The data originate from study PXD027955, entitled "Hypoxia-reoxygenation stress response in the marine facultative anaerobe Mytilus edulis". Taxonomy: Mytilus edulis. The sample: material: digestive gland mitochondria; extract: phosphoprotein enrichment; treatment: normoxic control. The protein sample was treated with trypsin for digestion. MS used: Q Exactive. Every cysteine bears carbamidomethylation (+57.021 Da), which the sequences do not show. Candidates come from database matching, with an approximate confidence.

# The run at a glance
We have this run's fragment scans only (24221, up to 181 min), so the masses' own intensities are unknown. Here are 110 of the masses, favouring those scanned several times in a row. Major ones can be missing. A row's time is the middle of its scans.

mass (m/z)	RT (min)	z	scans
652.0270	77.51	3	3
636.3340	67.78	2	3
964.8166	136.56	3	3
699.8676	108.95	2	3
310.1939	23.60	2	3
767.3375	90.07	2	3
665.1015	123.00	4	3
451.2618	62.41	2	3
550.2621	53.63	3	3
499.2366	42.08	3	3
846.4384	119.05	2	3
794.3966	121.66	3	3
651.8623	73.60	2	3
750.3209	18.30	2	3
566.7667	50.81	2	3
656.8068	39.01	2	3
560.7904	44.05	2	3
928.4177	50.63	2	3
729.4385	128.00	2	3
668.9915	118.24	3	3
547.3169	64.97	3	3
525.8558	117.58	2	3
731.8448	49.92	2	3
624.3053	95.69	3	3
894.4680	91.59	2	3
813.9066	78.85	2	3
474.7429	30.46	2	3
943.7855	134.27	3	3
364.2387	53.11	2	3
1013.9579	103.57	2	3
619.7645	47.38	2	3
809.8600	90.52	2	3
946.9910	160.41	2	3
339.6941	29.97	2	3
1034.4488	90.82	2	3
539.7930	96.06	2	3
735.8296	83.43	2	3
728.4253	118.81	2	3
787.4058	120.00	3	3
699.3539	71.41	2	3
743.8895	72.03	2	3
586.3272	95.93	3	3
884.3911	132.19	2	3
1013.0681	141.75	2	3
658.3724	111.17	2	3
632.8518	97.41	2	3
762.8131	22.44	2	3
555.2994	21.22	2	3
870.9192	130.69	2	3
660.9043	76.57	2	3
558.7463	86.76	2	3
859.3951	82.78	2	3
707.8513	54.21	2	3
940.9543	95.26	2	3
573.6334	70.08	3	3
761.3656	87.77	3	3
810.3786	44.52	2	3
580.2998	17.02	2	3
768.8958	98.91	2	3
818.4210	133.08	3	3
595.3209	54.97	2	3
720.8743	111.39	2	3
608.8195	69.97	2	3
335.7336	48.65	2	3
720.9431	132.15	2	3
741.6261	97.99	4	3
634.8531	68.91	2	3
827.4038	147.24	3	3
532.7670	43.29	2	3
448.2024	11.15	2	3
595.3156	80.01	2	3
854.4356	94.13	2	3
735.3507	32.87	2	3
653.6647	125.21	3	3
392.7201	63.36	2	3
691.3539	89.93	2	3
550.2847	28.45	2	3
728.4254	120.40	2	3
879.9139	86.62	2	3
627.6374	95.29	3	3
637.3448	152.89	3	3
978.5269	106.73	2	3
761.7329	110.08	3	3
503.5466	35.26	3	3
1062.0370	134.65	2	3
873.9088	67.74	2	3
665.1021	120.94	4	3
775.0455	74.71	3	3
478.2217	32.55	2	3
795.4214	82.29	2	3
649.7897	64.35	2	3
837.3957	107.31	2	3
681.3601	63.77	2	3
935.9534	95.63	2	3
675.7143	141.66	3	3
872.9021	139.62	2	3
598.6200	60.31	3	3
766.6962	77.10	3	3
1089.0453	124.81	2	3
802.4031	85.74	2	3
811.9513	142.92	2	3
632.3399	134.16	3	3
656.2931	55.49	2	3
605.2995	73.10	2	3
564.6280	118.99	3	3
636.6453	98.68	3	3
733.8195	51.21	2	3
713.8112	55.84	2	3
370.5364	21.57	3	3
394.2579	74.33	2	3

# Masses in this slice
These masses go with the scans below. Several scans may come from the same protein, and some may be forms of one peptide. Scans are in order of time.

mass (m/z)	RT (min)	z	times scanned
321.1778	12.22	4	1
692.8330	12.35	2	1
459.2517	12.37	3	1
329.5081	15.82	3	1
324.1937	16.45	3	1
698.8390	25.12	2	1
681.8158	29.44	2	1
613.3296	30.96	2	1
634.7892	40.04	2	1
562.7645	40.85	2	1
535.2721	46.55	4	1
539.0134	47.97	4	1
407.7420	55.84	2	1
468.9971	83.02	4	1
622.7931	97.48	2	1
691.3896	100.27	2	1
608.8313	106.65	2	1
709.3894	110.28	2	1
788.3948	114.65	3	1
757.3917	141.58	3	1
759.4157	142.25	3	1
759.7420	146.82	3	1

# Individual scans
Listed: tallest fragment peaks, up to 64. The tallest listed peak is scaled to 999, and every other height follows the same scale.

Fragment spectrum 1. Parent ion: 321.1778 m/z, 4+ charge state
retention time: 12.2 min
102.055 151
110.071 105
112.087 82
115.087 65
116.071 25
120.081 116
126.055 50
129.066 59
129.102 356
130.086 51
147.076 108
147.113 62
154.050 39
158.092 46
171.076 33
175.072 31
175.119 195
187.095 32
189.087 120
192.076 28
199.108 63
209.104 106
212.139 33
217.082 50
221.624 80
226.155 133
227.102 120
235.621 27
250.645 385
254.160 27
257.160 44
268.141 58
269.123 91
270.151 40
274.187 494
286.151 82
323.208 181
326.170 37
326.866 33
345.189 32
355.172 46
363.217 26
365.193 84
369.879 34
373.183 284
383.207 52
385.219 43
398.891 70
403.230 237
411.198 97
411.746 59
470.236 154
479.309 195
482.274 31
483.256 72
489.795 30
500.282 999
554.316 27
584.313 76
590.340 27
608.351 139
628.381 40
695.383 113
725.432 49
Best hit: SSERPPKPEVR (99%)
Source protein: FERM domain-containing protein (MEDL_69105, A0A8S3VJT5)
Interpreted peaks: immonium E 102.055; immonium R-NH3 112.087; a2 147.076; y1-NH3 158.092; b2 175.072; y1 175.119; int SE-CO 189.087; int PE-CO 199.108; int SE 217.082; int PK 226.155; int PE 227.102; y4^2 250.645; int RP 254.160; y2-NH3 257.160; int ER-H2O 268.141; y2 274.187; int ER 286.151; int PPK 323.208; int PEV 326.170; y8^3 326.866; int SER-H2O 355.172; y6^2 363.217; int ERP-H2O 365.193; y9^3 369.879; int SER 373.183; int ERP 383.207; y3-H2O 385.219; y10^3 398.891; y3 403.230; y7^2 411.746; int SERP 470.236; int RPPK 479.309; y4-H2O 482.274; y4-NH3 483.256; y8^2 489.795; y4 500.282; y9^2 554.316; y5 628.381; y6 725.432

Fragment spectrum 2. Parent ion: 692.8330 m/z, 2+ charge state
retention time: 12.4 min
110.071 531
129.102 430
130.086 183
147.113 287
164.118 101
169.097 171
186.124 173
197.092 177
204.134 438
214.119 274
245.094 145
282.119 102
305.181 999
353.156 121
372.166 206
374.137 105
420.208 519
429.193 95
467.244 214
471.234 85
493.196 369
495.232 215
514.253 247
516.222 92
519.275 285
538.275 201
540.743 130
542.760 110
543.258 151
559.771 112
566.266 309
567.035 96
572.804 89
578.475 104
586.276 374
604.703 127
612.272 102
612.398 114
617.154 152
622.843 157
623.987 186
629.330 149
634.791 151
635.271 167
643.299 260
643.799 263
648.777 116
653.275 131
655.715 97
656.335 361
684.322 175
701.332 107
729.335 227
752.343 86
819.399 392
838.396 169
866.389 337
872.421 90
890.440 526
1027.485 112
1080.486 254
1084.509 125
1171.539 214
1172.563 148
Best hit: VNSGHAYHVDTGK (99%)
Source protein: a variant or close relative of Heavy metal-binding protein HIP (P83425)
Interpreted peaks: immonium H 110.071; y1-H2O 129.102; y1-NH3 130.086; y1 147.113; a2 186.124; b2-NH3 197.092; y2 204.134; b2 214.119; int SGH 282.119; y3 305.181; int SGHA 353.156; int HAY 372.166; y4 420.208; int AYHV 471.234; b5 495.232; y9^2 514.253; y5 519.275; a6 538.275; b10^2 540.743; y10^2 542.760; b6 566.266; y11^2 586.276; y12-NH3^2 634.791; y12^2 643.299; y12^2 13C 643.799; y6 656.335; precursor-NH3^2 684.322; a7 701.332; b7 729.335; y7 819.399; a8 838.396; b8 866.389; y8-H2O 872.421; y8 890.440; y9 1027.485; b10 1080.486; y10 1084.509; y11 1171.539

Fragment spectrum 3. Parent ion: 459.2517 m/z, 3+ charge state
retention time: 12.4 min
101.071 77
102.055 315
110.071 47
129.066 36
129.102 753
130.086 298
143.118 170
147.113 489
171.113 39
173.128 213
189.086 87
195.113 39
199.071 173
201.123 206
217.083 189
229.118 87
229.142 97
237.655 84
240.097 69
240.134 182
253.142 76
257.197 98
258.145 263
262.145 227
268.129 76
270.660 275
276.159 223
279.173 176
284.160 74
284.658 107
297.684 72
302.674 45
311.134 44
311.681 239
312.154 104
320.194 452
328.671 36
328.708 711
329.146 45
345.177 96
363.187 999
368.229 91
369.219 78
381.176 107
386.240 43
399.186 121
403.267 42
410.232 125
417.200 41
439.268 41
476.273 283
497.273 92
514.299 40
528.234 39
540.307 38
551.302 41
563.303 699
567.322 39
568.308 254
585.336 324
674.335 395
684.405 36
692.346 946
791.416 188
Best hit: KKEQAVESISEK (99%)
Source protein: Uncharacterized protein (MEDL_9578, A0A8S3QH57)
Interpreted peaks: immonium Q 101.071; immonium E 102.055; b2^2 129.102; y1-NH3 130.086; int AV-CO 143.118; y1 147.113; int AV 171.113; int SI-CO 173.128; int ES-CO 189.086; int ES-H2O 199.071; int SI 201.123; int ES 217.083; int VE 229.118; b2 257.197; y2-H2O 258.145; y2 276.159; b5-NH3^2 284.658; int EQA-H2O 311.134; int EQA 329.146; y3-H2O 345.177; y3 363.187; b3-H2O 368.229; b3 386.240; int ESIS 417.200; y4 476.273; b4-NH3 497.273; b4 514.299; y5 563.303; b5-H2O 567.322; b5-NH3 568.308; b5 585.336; y6-H2O 674.335; b6 684.405; y6 692.346; y7 791.416

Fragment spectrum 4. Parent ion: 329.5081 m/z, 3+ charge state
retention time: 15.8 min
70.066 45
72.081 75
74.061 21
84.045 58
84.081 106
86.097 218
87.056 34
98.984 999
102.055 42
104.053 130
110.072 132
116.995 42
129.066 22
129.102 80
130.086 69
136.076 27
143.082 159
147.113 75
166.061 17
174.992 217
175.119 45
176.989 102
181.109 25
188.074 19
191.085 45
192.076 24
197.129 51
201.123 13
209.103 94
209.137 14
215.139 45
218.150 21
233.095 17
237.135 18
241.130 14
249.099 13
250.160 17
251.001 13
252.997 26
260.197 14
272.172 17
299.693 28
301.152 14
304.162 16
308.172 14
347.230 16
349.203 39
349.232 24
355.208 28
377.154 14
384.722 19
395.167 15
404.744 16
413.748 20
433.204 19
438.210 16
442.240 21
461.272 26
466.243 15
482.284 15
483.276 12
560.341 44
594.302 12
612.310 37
Best hit: SMAHVNSLK (99%)
Source protein: Anion exchange protein (MEDL_18533, A0A8S3R493)
Interpreted peaks: immonium V 72.081; y1^2 74.061; immonium K-NH3 84.081; immonium L/I 86.097; immonium N 87.056; immonium M 104.053; immonium H 110.072; y1-H2O 129.102; y1-NH3 130.086; y1 147.113; a2 191.085; y2 260.197; int VNS 301.152; int AHV 308.172; y3 347.230; y6^2 349.203; y7^2 384.722; int HVNS 438.210; y4 461.272; y5 560.341

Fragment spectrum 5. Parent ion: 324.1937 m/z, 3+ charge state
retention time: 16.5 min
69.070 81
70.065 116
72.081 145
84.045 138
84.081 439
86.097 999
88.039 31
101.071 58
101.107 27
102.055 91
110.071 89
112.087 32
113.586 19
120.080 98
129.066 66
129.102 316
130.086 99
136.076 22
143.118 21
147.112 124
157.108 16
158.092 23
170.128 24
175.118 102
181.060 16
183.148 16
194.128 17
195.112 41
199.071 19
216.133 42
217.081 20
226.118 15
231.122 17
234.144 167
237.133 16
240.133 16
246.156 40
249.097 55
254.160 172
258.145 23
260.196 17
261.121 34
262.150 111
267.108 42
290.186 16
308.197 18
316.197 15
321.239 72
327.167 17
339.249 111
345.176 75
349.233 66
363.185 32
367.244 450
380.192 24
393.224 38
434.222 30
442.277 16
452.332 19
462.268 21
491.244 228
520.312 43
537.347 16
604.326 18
Best hit: RPIIGAESK (99%)
Source protein: Fibronectin type-III domain-containing protein (MEDL_14975, A0A8S3R119)
Interpreted peaks: immonium P 70.065; immonium E-H2O 84.045; immonium K-NH3 84.081; immonium L/I 86.097; int GA-CO 101.071; immonium K 101.107; immonium E 102.055; immonium R-NH3 112.087; int GA 129.066; y1-H2O 129.102; y1-NH3 130.086; y1 147.112; b3-H2O^2 175.118; int ES-H2O 199.071; y2-H2O 216.133; int ES 217.081; y2 234.144; b2-NH3 237.133; b2 254.160; a3 339.249; y3-H2O 345.176; b3-H2O 349.233; y3 363.185; b3 367.244; y4 434.222; y5 491.244; b5 537.347; y6 604.326

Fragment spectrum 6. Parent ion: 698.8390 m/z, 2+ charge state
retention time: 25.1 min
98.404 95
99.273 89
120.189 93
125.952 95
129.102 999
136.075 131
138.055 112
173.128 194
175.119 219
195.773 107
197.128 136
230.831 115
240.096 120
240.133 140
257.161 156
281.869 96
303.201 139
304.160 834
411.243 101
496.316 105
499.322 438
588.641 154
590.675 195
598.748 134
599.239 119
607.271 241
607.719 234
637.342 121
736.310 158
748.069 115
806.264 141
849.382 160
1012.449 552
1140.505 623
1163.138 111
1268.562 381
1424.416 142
Best hit: KQQYLESTDER (99%)
Source protein: PEX11C (MEDL_8084, A0A8S3QC93)
Interpreted peaks: immonium Y 136.075; y1 175.119; b2-NH3 240.133; b2 257.161; y2 304.160; y5 607.271; y6 736.310; y7 849.382; y8 1012.449; y9 1140.505; y10 1268.562

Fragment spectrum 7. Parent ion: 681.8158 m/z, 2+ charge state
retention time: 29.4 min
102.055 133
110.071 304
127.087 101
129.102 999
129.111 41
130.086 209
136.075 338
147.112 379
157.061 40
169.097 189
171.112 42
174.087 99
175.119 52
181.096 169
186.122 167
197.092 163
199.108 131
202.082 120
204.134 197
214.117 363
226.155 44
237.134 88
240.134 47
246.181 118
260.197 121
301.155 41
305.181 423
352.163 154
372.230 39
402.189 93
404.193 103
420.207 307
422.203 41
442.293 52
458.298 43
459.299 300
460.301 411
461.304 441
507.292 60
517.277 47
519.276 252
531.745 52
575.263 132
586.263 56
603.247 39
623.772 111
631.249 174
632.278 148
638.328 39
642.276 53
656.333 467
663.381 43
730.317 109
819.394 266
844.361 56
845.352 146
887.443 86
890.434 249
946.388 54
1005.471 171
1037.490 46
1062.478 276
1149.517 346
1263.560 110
Best hit: VNSGDAYHVDTGK (99%)
Source protein: Heavy metal-binding protein HIP (P83425)
Interpreted peaks: immonium H 110.071; y1-H2O 129.102; y1-NH3 130.086; immonium Y 136.075; y1 147.112; int NS-CO 174.087; a2 186.122; b2-NH3 197.092; int NS 202.082; y2 204.134; b2 214.117; int HV 237.134; b3 301.155; y3 305.181; int HVD 352.163; y4 420.207; y5 519.276; y10^2 531.745; y11^2 575.263; y12-NH3^2 623.772; y12^2 632.278; y6-H2O 638.328; y6 656.333; y7 819.394; b8 844.361; y8 890.434; y9 1005.471; y10 1062.478; y11 1149.517; y12 1263.560

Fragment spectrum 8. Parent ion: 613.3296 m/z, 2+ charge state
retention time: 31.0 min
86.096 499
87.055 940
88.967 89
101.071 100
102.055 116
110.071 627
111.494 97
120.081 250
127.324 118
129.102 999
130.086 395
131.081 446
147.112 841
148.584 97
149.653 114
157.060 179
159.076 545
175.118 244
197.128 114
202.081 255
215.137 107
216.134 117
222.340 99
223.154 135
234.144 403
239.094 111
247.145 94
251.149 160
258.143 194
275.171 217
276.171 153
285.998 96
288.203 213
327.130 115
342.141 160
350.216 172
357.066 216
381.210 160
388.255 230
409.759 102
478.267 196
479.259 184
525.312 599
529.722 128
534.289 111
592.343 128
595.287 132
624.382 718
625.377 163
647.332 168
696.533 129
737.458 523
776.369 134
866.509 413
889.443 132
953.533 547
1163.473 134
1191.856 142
Best hit: ASNSEIVHLQK (99%)
Source protein: Heavy metal-binding protein HIP (P83425)
Interpreted peaks: immonium L/I 86.096; immonium N 87.055; immonium Q 101.071; immonium E 102.055; immonium H 110.071; y1-H2O 129.102; y1-NH3 130.086; a2 131.081; y1 147.112; b2 159.076; int SN 202.081; int HL-CO 223.154; int HL 251.149; y2-NH3 258.143; y2 275.171; b4-H2O 342.141; int IVH 350.216; y3 388.255; int EIVH 479.259; y4 525.312; y9^2 534.289; y5 624.382; y6 737.458; y7 866.509; y8 953.533

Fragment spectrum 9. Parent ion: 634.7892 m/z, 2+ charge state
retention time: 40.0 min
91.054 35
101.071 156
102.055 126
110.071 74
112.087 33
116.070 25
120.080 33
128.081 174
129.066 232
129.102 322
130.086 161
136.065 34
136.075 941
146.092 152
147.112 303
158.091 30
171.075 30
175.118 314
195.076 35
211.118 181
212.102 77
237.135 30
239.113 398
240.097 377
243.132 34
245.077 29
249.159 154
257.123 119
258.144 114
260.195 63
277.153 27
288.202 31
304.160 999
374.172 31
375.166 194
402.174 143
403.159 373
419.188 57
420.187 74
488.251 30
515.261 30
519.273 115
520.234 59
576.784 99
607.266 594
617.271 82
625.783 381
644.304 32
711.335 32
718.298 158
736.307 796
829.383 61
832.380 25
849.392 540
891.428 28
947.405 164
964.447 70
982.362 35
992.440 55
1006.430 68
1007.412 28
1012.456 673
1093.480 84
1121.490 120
Compared with scan 6, this peptide measures about 128.10 Da lighter. The peaks in common include that scan's y1, y2, y5, y6, y7 and y8.
Best hit: QQYLESTDER (99%)
Source protein: PEX11C (MEDL_8084, A0A8S3QC93)
Interpreted peaks: a1 101.071; immonium E 102.055; immonium R-NH3 112.087; immonium Y 136.075; y1-NH3 158.091; y1 175.118; b2-H2O 239.113; b2-NH3 240.097; int LE 243.132; int DE 245.077; int YL-CO 249.159; b2 257.123; int YL 277.153; y2 304.160; b3-H2O 402.174; b3-NH3 403.159; y3 419.188; b3 420.187; b4-H2O 515.261; y4 520.234; y5 607.266; precursor-H2O^2 625.783; b5-H2O 644.304; y6-H2O 718.298; y6 736.307; b7-H2O 832.380; y7 849.392; b8-H2O 947.405; y8 1012.456

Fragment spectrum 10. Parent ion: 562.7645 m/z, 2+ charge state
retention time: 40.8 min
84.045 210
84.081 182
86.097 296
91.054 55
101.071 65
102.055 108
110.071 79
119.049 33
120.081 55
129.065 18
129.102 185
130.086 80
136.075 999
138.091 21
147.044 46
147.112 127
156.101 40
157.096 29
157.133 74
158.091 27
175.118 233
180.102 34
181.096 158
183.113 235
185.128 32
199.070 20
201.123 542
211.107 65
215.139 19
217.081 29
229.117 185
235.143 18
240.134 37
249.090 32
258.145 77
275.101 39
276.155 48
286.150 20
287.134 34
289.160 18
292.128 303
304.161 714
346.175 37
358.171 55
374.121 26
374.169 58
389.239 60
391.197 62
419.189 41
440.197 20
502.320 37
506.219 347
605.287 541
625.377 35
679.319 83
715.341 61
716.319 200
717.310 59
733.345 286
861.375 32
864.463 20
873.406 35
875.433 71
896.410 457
Best hit: EVYQVSDER (99%)
Source protein: Large ribosomal subunit protein eL6 (MEDL_52327, A0A8S3U1X6)
Interpreted peaks: immonium E-H2O 84.045; immonium Q 101.071; a1 102.055; immonium Y 136.075; y1-NH3 158.091; y1 175.118; a2 201.123; b2-H2O 211.107; b2 229.117; y2-H2O 286.150; y2-NH3 287.134; int YQ 292.128; y2 304.161; y6-H2O^2 358.171; b3-H2O 374.169; int VYQ 391.197; y3 419.189; y7-NH3^2 440.197; y4 506.219; y5 605.287; y6-H2O 715.341; y6-NH3 716.319; y6 733.345; y7 896.410

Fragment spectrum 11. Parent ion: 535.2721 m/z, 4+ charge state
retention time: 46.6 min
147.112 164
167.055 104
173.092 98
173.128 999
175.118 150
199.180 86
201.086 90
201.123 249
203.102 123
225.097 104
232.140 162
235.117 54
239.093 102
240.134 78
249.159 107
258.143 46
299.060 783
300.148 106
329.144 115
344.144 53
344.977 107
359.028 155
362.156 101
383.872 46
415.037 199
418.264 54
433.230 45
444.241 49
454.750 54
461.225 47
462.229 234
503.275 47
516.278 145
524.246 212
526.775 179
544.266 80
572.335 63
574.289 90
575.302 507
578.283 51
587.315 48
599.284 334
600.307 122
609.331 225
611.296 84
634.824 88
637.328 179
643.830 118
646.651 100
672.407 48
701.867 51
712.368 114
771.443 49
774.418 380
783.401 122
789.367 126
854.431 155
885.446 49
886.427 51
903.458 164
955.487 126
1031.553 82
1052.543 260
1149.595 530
Best hit: SIAEQVSHHPPTAALHTEGR (99%)
Source protein: Oxysterol-binding protein (MEDL_33886, A0A8S3SNY9)
Interpreted peaks: int TA 173.092; a2 173.128; y1 175.118; int AE 201.086; b2 201.123; int SH 225.097; y2 232.140; int HP 235.117; y5^2 300.148; int AEQ 329.144; int SHH-H2O 344.144; int SHH 362.156; y11^3 383.872; int VSHH 461.225; y4 462.229; y10^2 526.775; y11^2 575.302; y5 599.284; b6-NH3 611.296; y12-H2O^2 634.824; y12^2 643.830; y18^3 646.651; y6 712.368; y7 783.401; y8 854.431; y9 955.487; y10 1052.543; y11 1149.595

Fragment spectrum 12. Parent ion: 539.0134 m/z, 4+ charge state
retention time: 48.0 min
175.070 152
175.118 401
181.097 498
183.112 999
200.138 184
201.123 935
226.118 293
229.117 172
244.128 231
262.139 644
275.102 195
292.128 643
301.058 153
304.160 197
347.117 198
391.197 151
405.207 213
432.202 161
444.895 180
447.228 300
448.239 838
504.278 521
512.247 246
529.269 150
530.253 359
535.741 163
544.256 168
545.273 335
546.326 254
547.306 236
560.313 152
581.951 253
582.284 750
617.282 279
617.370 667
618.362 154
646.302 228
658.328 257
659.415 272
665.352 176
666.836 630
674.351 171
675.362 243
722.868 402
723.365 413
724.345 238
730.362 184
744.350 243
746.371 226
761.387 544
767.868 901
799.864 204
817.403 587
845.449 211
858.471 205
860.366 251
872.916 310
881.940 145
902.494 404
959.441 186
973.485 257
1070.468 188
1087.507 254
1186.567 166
Best hit: EVYQVSDERKEDQVSVDK (99%)
Source protein: Large ribosomal subunit protein eL6 (MEDL_52327, A0A8S3U1X6)
Interpreted peaks: a2 201.123; b2 229.117; y2-H2O 244.128; y2 262.139; int VYQ 391.197; y11^3 444.895; y4 448.239; y13^3 512.247; int DERK 529.269; y14^3 545.273; y5 547.306; y11^2 666.836; y6 675.362; y12^2 724.345; y13^2 767.868; y14^2 817.403; y15-NH3^2 872.916

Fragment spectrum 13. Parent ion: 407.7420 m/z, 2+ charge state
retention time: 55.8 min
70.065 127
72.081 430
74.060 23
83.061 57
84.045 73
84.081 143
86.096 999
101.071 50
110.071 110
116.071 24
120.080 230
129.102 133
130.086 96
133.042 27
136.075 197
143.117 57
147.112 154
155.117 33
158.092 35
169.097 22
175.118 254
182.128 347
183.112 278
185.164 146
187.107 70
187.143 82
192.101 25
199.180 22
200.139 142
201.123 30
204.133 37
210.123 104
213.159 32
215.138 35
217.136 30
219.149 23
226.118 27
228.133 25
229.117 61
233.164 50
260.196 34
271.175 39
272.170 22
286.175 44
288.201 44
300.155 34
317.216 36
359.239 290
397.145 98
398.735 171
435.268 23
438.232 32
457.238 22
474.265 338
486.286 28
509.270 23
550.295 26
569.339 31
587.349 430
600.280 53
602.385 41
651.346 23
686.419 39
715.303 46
Best hit: QVLDAIR (99%)
Source protein: a variant or close relative of Large ribosomal subunit protein eL6 (MEDL_52327, A0A8S3U1X6)
Interpreted peaks: immonium V 72.081; immonium Q-NH3 84.045; immonium L/I 86.096; a1 101.071; y1-NH3 158.092; y1 175.118; int VL-CO 185.164; a2 200.139; int LD-CO 201.123; b2-H2O 210.123; int VL 213.159; b2 228.133; int LD 229.117; y2-NH3 271.175; y2 288.201; int LDA 300.155; y3 359.239; precursor-H2O^2 398.735; b4-H2O 438.232; y4-NH3 457.238; y4 474.265; b5-H2O 509.270; y5-H2O 569.339; y5 587.349; y6 686.419

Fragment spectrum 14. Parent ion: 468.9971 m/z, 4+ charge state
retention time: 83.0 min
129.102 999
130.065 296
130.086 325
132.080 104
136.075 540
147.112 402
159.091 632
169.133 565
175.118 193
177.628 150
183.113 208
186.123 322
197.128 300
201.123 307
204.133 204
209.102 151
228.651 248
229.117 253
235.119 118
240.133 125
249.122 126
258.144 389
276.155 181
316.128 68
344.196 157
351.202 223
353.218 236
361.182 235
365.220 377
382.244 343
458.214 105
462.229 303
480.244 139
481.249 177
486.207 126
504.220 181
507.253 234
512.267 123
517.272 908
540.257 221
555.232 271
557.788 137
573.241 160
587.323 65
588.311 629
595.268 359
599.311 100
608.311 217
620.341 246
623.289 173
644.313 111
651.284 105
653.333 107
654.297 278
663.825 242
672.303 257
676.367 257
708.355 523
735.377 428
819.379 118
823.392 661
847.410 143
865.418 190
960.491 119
Best hit: GKPVFETGPHFTLWEK (99%)
Source protein: Oxysterol-binding protein (MEDL_33886, A0A8S3SNY9)
Interpreted peaks: y1-H2O 129.102; y1-NH3 130.086; y1 147.112; immonium W 159.091; b4-NH3^2 183.113; b2 186.123; y2-H2O 258.144; y2 276.155; int PVF 344.196; b4-NH3 365.220; b4 382.244; y3 462.229; y9^2 557.788; b11^2 599.311; y10^2 608.311; y11-H2O^2 663.825; y5 676.367; y7 960.491

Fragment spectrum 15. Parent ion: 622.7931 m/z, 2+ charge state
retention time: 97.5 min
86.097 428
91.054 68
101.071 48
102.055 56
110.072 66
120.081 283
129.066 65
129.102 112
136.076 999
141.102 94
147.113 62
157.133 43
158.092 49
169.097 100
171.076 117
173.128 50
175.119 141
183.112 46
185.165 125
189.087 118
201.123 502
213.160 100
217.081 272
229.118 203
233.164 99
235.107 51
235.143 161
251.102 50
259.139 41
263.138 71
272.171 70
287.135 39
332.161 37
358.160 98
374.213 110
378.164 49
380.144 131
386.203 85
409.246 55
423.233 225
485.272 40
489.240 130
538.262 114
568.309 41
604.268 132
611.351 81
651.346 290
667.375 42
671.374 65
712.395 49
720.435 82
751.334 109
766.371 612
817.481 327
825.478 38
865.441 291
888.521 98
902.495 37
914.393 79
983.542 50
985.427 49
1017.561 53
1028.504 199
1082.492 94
Best hit: TDYVDIDFTR (99%)
Source protein: Fibronectin type-III domain-containing protein (MEDL_14975, A0A8S3R119)
Interpreted peaks: immonium L/I 86.097; immonium F 120.081; immonium Y 136.076; y1-NH3 158.092; y1 175.119; a2 189.087; int DI-CO 201.123; b2 217.081; int DI 229.118; int YV-CO 235.143; y2-NH3 259.139; int YV 263.138; int DYV 378.164; b3 380.144; y3 423.233; y4 538.262; y5 651.346; y6 766.371; y7 865.441; y8 1028.504

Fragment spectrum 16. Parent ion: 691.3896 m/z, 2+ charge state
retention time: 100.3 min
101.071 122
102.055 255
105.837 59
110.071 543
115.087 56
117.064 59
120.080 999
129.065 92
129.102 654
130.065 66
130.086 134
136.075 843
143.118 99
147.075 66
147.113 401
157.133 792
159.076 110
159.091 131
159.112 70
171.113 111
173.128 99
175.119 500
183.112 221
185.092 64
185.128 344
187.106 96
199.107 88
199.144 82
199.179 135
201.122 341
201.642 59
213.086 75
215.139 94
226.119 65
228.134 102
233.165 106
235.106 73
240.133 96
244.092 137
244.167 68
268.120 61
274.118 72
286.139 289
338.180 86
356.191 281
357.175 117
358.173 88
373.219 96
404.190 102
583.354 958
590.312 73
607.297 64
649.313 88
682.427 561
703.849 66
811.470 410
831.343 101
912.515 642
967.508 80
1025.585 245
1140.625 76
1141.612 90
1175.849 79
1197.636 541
Best hit: AIGDLTEVPLPTR (99%)
Source protein: a variant or close relative of Anion exchange protein (MEDL_18533, A0A8S3R493)
Interpreted peaks: immonium E 102.055; int IG-CO 143.118; a2 157.133; int IG 171.113; y1 175.119; b2 185.128; int PT 199.107; int LT 215.139; int IGD 286.139; y3-NH3 356.191; b4 357.175; y3 373.219; y5 583.354; y11-H2O^2 590.312; y6 682.427; y7 811.470; y8 912.515; y9 1025.585; y10 1140.625; y11 1197.636

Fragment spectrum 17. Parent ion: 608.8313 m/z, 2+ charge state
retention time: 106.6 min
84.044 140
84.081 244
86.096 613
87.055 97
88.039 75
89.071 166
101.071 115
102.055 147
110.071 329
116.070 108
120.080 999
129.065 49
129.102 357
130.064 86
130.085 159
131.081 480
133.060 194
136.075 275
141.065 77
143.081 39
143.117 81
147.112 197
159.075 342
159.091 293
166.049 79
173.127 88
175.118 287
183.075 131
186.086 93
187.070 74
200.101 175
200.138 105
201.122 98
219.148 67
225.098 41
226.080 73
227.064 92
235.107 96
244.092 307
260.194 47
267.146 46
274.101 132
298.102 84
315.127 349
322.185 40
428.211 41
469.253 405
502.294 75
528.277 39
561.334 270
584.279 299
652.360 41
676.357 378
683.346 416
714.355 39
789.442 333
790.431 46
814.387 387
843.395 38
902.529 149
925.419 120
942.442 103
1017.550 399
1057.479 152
Best hit: AQDLIDALTTR (99%)
Source protein: MYO7A (MEDL_20676, A0A8S3RCS0)
Interpreted peaks: immonium Q-NH3 84.044; immonium L/I 86.096; immonium D 88.039; immonium Q 101.071; y1 175.118; b2-NH3 183.075; b2 200.101; b3-NH3 298.102; b3 315.127; b4 428.211; y5 561.334; y6 676.357; y7 789.442; y8 902.529; y9 1017.550

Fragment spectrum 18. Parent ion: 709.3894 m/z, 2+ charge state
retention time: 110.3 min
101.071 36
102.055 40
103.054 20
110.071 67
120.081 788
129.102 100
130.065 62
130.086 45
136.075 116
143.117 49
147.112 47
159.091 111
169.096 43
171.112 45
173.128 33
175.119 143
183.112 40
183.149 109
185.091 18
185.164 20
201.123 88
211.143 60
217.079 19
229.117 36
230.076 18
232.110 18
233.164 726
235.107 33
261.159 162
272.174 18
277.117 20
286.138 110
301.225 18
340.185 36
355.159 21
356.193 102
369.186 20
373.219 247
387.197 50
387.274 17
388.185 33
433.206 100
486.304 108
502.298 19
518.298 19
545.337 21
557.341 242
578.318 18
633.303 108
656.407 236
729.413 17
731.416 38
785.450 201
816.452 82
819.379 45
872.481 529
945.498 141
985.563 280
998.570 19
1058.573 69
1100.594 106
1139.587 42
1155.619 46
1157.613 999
Best hit: FIGDLSEVALPTR (99%)
Source protein: Anion exchange protein (MEDL_18533, A0A8S3R493)
Interpreted peaks: immonium E 102.055; immonium F 120.081; int IG-CO 143.117; int IG 171.112; int LS-CO 173.128; y1 175.119; int LS-H2O 183.112; int LP-CO 183.149; int LS 201.123; int LP 211.143; int SE 217.079; int DL 229.117; a2 233.164; b2 261.159; int IGD 286.138; y3-NH3 356.193; y3 373.219; b4 433.206; y4 486.304; y5 557.341; y6 656.407; y7 785.450; y8 872.481; y9 985.563; y10 1100.594; y11 1157.613

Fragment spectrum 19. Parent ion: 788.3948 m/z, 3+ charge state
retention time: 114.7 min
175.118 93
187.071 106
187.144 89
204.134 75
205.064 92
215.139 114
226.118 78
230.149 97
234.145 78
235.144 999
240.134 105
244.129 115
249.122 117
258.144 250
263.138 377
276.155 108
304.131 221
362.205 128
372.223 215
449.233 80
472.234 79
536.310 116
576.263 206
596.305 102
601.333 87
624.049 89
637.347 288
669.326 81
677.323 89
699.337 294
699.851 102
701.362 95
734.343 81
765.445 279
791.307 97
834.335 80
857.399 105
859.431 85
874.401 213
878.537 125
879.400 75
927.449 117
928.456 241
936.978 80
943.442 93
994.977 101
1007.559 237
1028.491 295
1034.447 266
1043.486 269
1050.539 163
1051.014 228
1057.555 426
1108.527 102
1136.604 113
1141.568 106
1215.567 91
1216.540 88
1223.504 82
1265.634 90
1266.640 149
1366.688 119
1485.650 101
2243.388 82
Best hit: no peptide assigned

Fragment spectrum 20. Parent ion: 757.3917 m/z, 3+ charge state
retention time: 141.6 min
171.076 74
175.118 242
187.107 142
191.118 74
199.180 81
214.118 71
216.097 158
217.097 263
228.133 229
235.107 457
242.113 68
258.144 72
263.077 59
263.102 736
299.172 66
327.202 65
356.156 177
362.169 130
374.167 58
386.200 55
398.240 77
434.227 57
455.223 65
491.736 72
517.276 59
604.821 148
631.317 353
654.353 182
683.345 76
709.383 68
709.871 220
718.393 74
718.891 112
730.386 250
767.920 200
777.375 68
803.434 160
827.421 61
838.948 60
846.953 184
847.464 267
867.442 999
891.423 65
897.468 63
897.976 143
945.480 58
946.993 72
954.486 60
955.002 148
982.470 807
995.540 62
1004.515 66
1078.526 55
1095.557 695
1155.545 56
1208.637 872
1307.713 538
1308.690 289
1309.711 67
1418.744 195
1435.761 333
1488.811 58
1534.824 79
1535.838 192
Best hit: unknown

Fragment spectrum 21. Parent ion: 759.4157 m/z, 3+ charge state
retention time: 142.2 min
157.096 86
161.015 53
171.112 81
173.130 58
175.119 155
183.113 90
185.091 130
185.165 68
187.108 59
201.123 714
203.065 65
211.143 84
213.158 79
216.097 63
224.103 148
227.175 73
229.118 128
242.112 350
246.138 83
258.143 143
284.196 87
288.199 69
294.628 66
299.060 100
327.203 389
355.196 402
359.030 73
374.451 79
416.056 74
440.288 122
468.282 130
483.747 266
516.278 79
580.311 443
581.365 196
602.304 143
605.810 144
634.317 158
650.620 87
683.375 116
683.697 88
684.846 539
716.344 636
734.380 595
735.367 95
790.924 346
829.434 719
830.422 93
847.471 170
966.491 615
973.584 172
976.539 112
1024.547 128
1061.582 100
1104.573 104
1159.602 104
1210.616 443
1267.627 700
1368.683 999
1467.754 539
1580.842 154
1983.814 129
Best hit: DLPSGLLLVTGPFHLNGCPLR (99%)
Source protein: Large ribosomal subunit protein eL6 (MEDL_52327, A0A8S3U1X6)
Interpreted peaks: int PS-CO 157.096; int GL 171.112; y1 175.119; int PS 185.091; int LV-CO 185.165; a2 201.123; int LP 211.143; int LV 213.158; int PSG-H2O 224.103; int LL 227.175; b2 229.118; int PSG 242.112; int SGL 258.143; int GLL 284.196; y2 288.199; int LPSG 355.196; int PSGLL 468.282; y8^2 483.747; int PSGLLL 581.365; y5 602.304; y10^2 605.810; y11^2 634.317; y19^3 683.375; y12^2 684.846; y6 716.344; y13^2 734.380; y14^2 790.924; y7 829.434; y15^2 847.471; y8 966.491; y19^2 1024.547; y10 1210.616; y11 1267.627; y12 1368.683; y13 1467.754; y14 1580.842

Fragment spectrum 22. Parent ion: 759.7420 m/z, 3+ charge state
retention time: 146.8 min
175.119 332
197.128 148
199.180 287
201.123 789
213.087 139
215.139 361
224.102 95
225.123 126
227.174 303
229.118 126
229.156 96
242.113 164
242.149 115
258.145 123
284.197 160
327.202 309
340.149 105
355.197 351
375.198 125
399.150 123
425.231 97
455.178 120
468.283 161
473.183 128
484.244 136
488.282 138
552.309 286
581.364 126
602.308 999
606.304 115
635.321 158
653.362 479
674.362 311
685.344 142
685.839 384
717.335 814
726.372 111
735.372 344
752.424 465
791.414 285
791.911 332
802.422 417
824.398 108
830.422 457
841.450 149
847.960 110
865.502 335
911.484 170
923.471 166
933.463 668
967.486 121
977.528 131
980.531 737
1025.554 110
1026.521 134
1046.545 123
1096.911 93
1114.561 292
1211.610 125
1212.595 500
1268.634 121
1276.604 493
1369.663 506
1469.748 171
Against scan 21, this peptide measures about 0.98 Da heavier. Recurring here: scan 21's b2, y1 and y5. Moved by the same mass, divided by the ion's charge: that scan's y6 to 717.335, y7 to 830.422, y8 to 967.486, y8^2 to 484.244, y10 to 1211.610.
Best hit: DLPSGLLLVTGPFHLN(deam)GCPLR (99%)
Source protein: Large ribosomal subunit protein eL6 (MEDL_52327, A0A8S3U1X6)
Interpreted peaks: y1 175.119; a2 201.123; int PSG-H2O 224.102; b2 229.118; int PSG 242.113; int SGL 258.145; int GLL 284.197; int LPSG 355.197; int PSGLL 468.283; y8^2 484.244; int PSGLLL 581.364; y5 602.308; y10^2 606.304; y12^2 685.344; y6 717.335; y13-NH3^2 726.372; y14^2 791.414; y14^2 13C 791.911; y7 830.422; y15^2 847.960; y8 967.486; y9 1114.561; y10 1211.610; y11 1268.634; y12 1369.663

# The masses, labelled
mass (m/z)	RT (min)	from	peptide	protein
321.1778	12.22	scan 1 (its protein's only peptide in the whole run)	SSERPPKPEVR	FERM domain-containing protein (A0A8S3VJT5) (rests on one peptide)
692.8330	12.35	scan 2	VNSGHAYHVDTGK	a variant or close relative of Heavy metal-binding protein HIP (P83425)
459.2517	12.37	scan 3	KKEQAVESISEK	Uncharacterized protein (A0A8S3QH57)
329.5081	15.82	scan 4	SMAHVNSLK	Anion exchange protein (A0A8S3R493)
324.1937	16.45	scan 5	RPIIGAESK	Fibronectin type-III domain-containing protein (A0A8S3R119)
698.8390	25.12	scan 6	KQQYLESTDER	PEX11C (A0A8S3QC93)
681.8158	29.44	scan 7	VNSGDAYHVDTGK	Heavy metal-binding protein HIP (P83425)
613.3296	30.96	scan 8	ASNSEIVHLQK	Heavy metal-binding protein HIP (P83425)
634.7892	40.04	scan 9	QQYLESTDER	PEX11C (A0A8S3QC93)
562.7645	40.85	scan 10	EVYQVSDER	Large ribosomal subunit protein eL6 (A0A8S3U1X6)
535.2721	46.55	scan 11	SIAEQVSHHPPTAALHTEGR	Oxysterol-binding protein (A0A8S3SNY9)
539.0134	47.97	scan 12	EVYQVSDERKEDQVSVDK	Large ribosomal subunit protein eL6 (A0A8S3U1X6)
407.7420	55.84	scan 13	QVLDAIR	a variant or close relative of Large ribosomal subunit protein eL6 (A0A8S3U1X6)
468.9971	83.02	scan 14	GKPVFETGPHFTLWEK	Oxysterol-binding protein (A0A8S3SNY9)
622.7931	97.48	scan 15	TDYVDIDFTR	Fibronectin type-III domain-containing protein (A0A8S3R119)
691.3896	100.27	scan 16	AIGDLTEVPLPTR	a variant or close relative of Anion exchange protein (A0A8S3R493)
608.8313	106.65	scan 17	AQDLIDALTTR	MYO7A (A0A8S3RCS0)
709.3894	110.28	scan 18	FIGDLSEVALPTR	Anion exchange protein (A0A8S3R493)
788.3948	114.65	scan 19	unlabelled	-
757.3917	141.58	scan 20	unlabelled	-
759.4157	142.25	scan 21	DLPSGLLLVTGPFHLNGCPLR	Large ribosomal subunit protein eL6 (A0A8S3U1X6)
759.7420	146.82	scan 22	DLPSGLLLVTGPFHLN(deam)GCPLR	Large ribosomal subunit protein eL6 (A0A8S3U1X6)

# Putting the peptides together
- Scans 2, 7 and 8: 3 peptides of Heavy metal-binding protein HIP (P83425) or of its close relatives.
- Scans 4, 16 and 18: 3 peptides of Anion exchange protein (MEDL_18533, A0A8S3R493) or of its close relatives.
- Scans 5 and 15: 2 peptides of Fibronectin type-III domain-containing protein (MEDL_14975, A0A8S3R119). These scans cover residues 405-423 of its 433 residues.
- Scans 6 and 9: 2 peptides of PEX11C (MEDL_8084, A0A8S3QC93). These scans cover residues 150-160 of its 234 residues.
- Scans 10, 12, 13, 21 and 22: 4 peptides of Large ribosomal subunit protein eL6 (MEDL_52327, A0A8S3U1X6) or of its close relatives.
- Scans 11 and 14: 2 peptides of Oxysterol-binding protein (MEDL_33886, A0A8S3SNY9). These scans cover residues 483-502 and 631-646 of its 771 residues.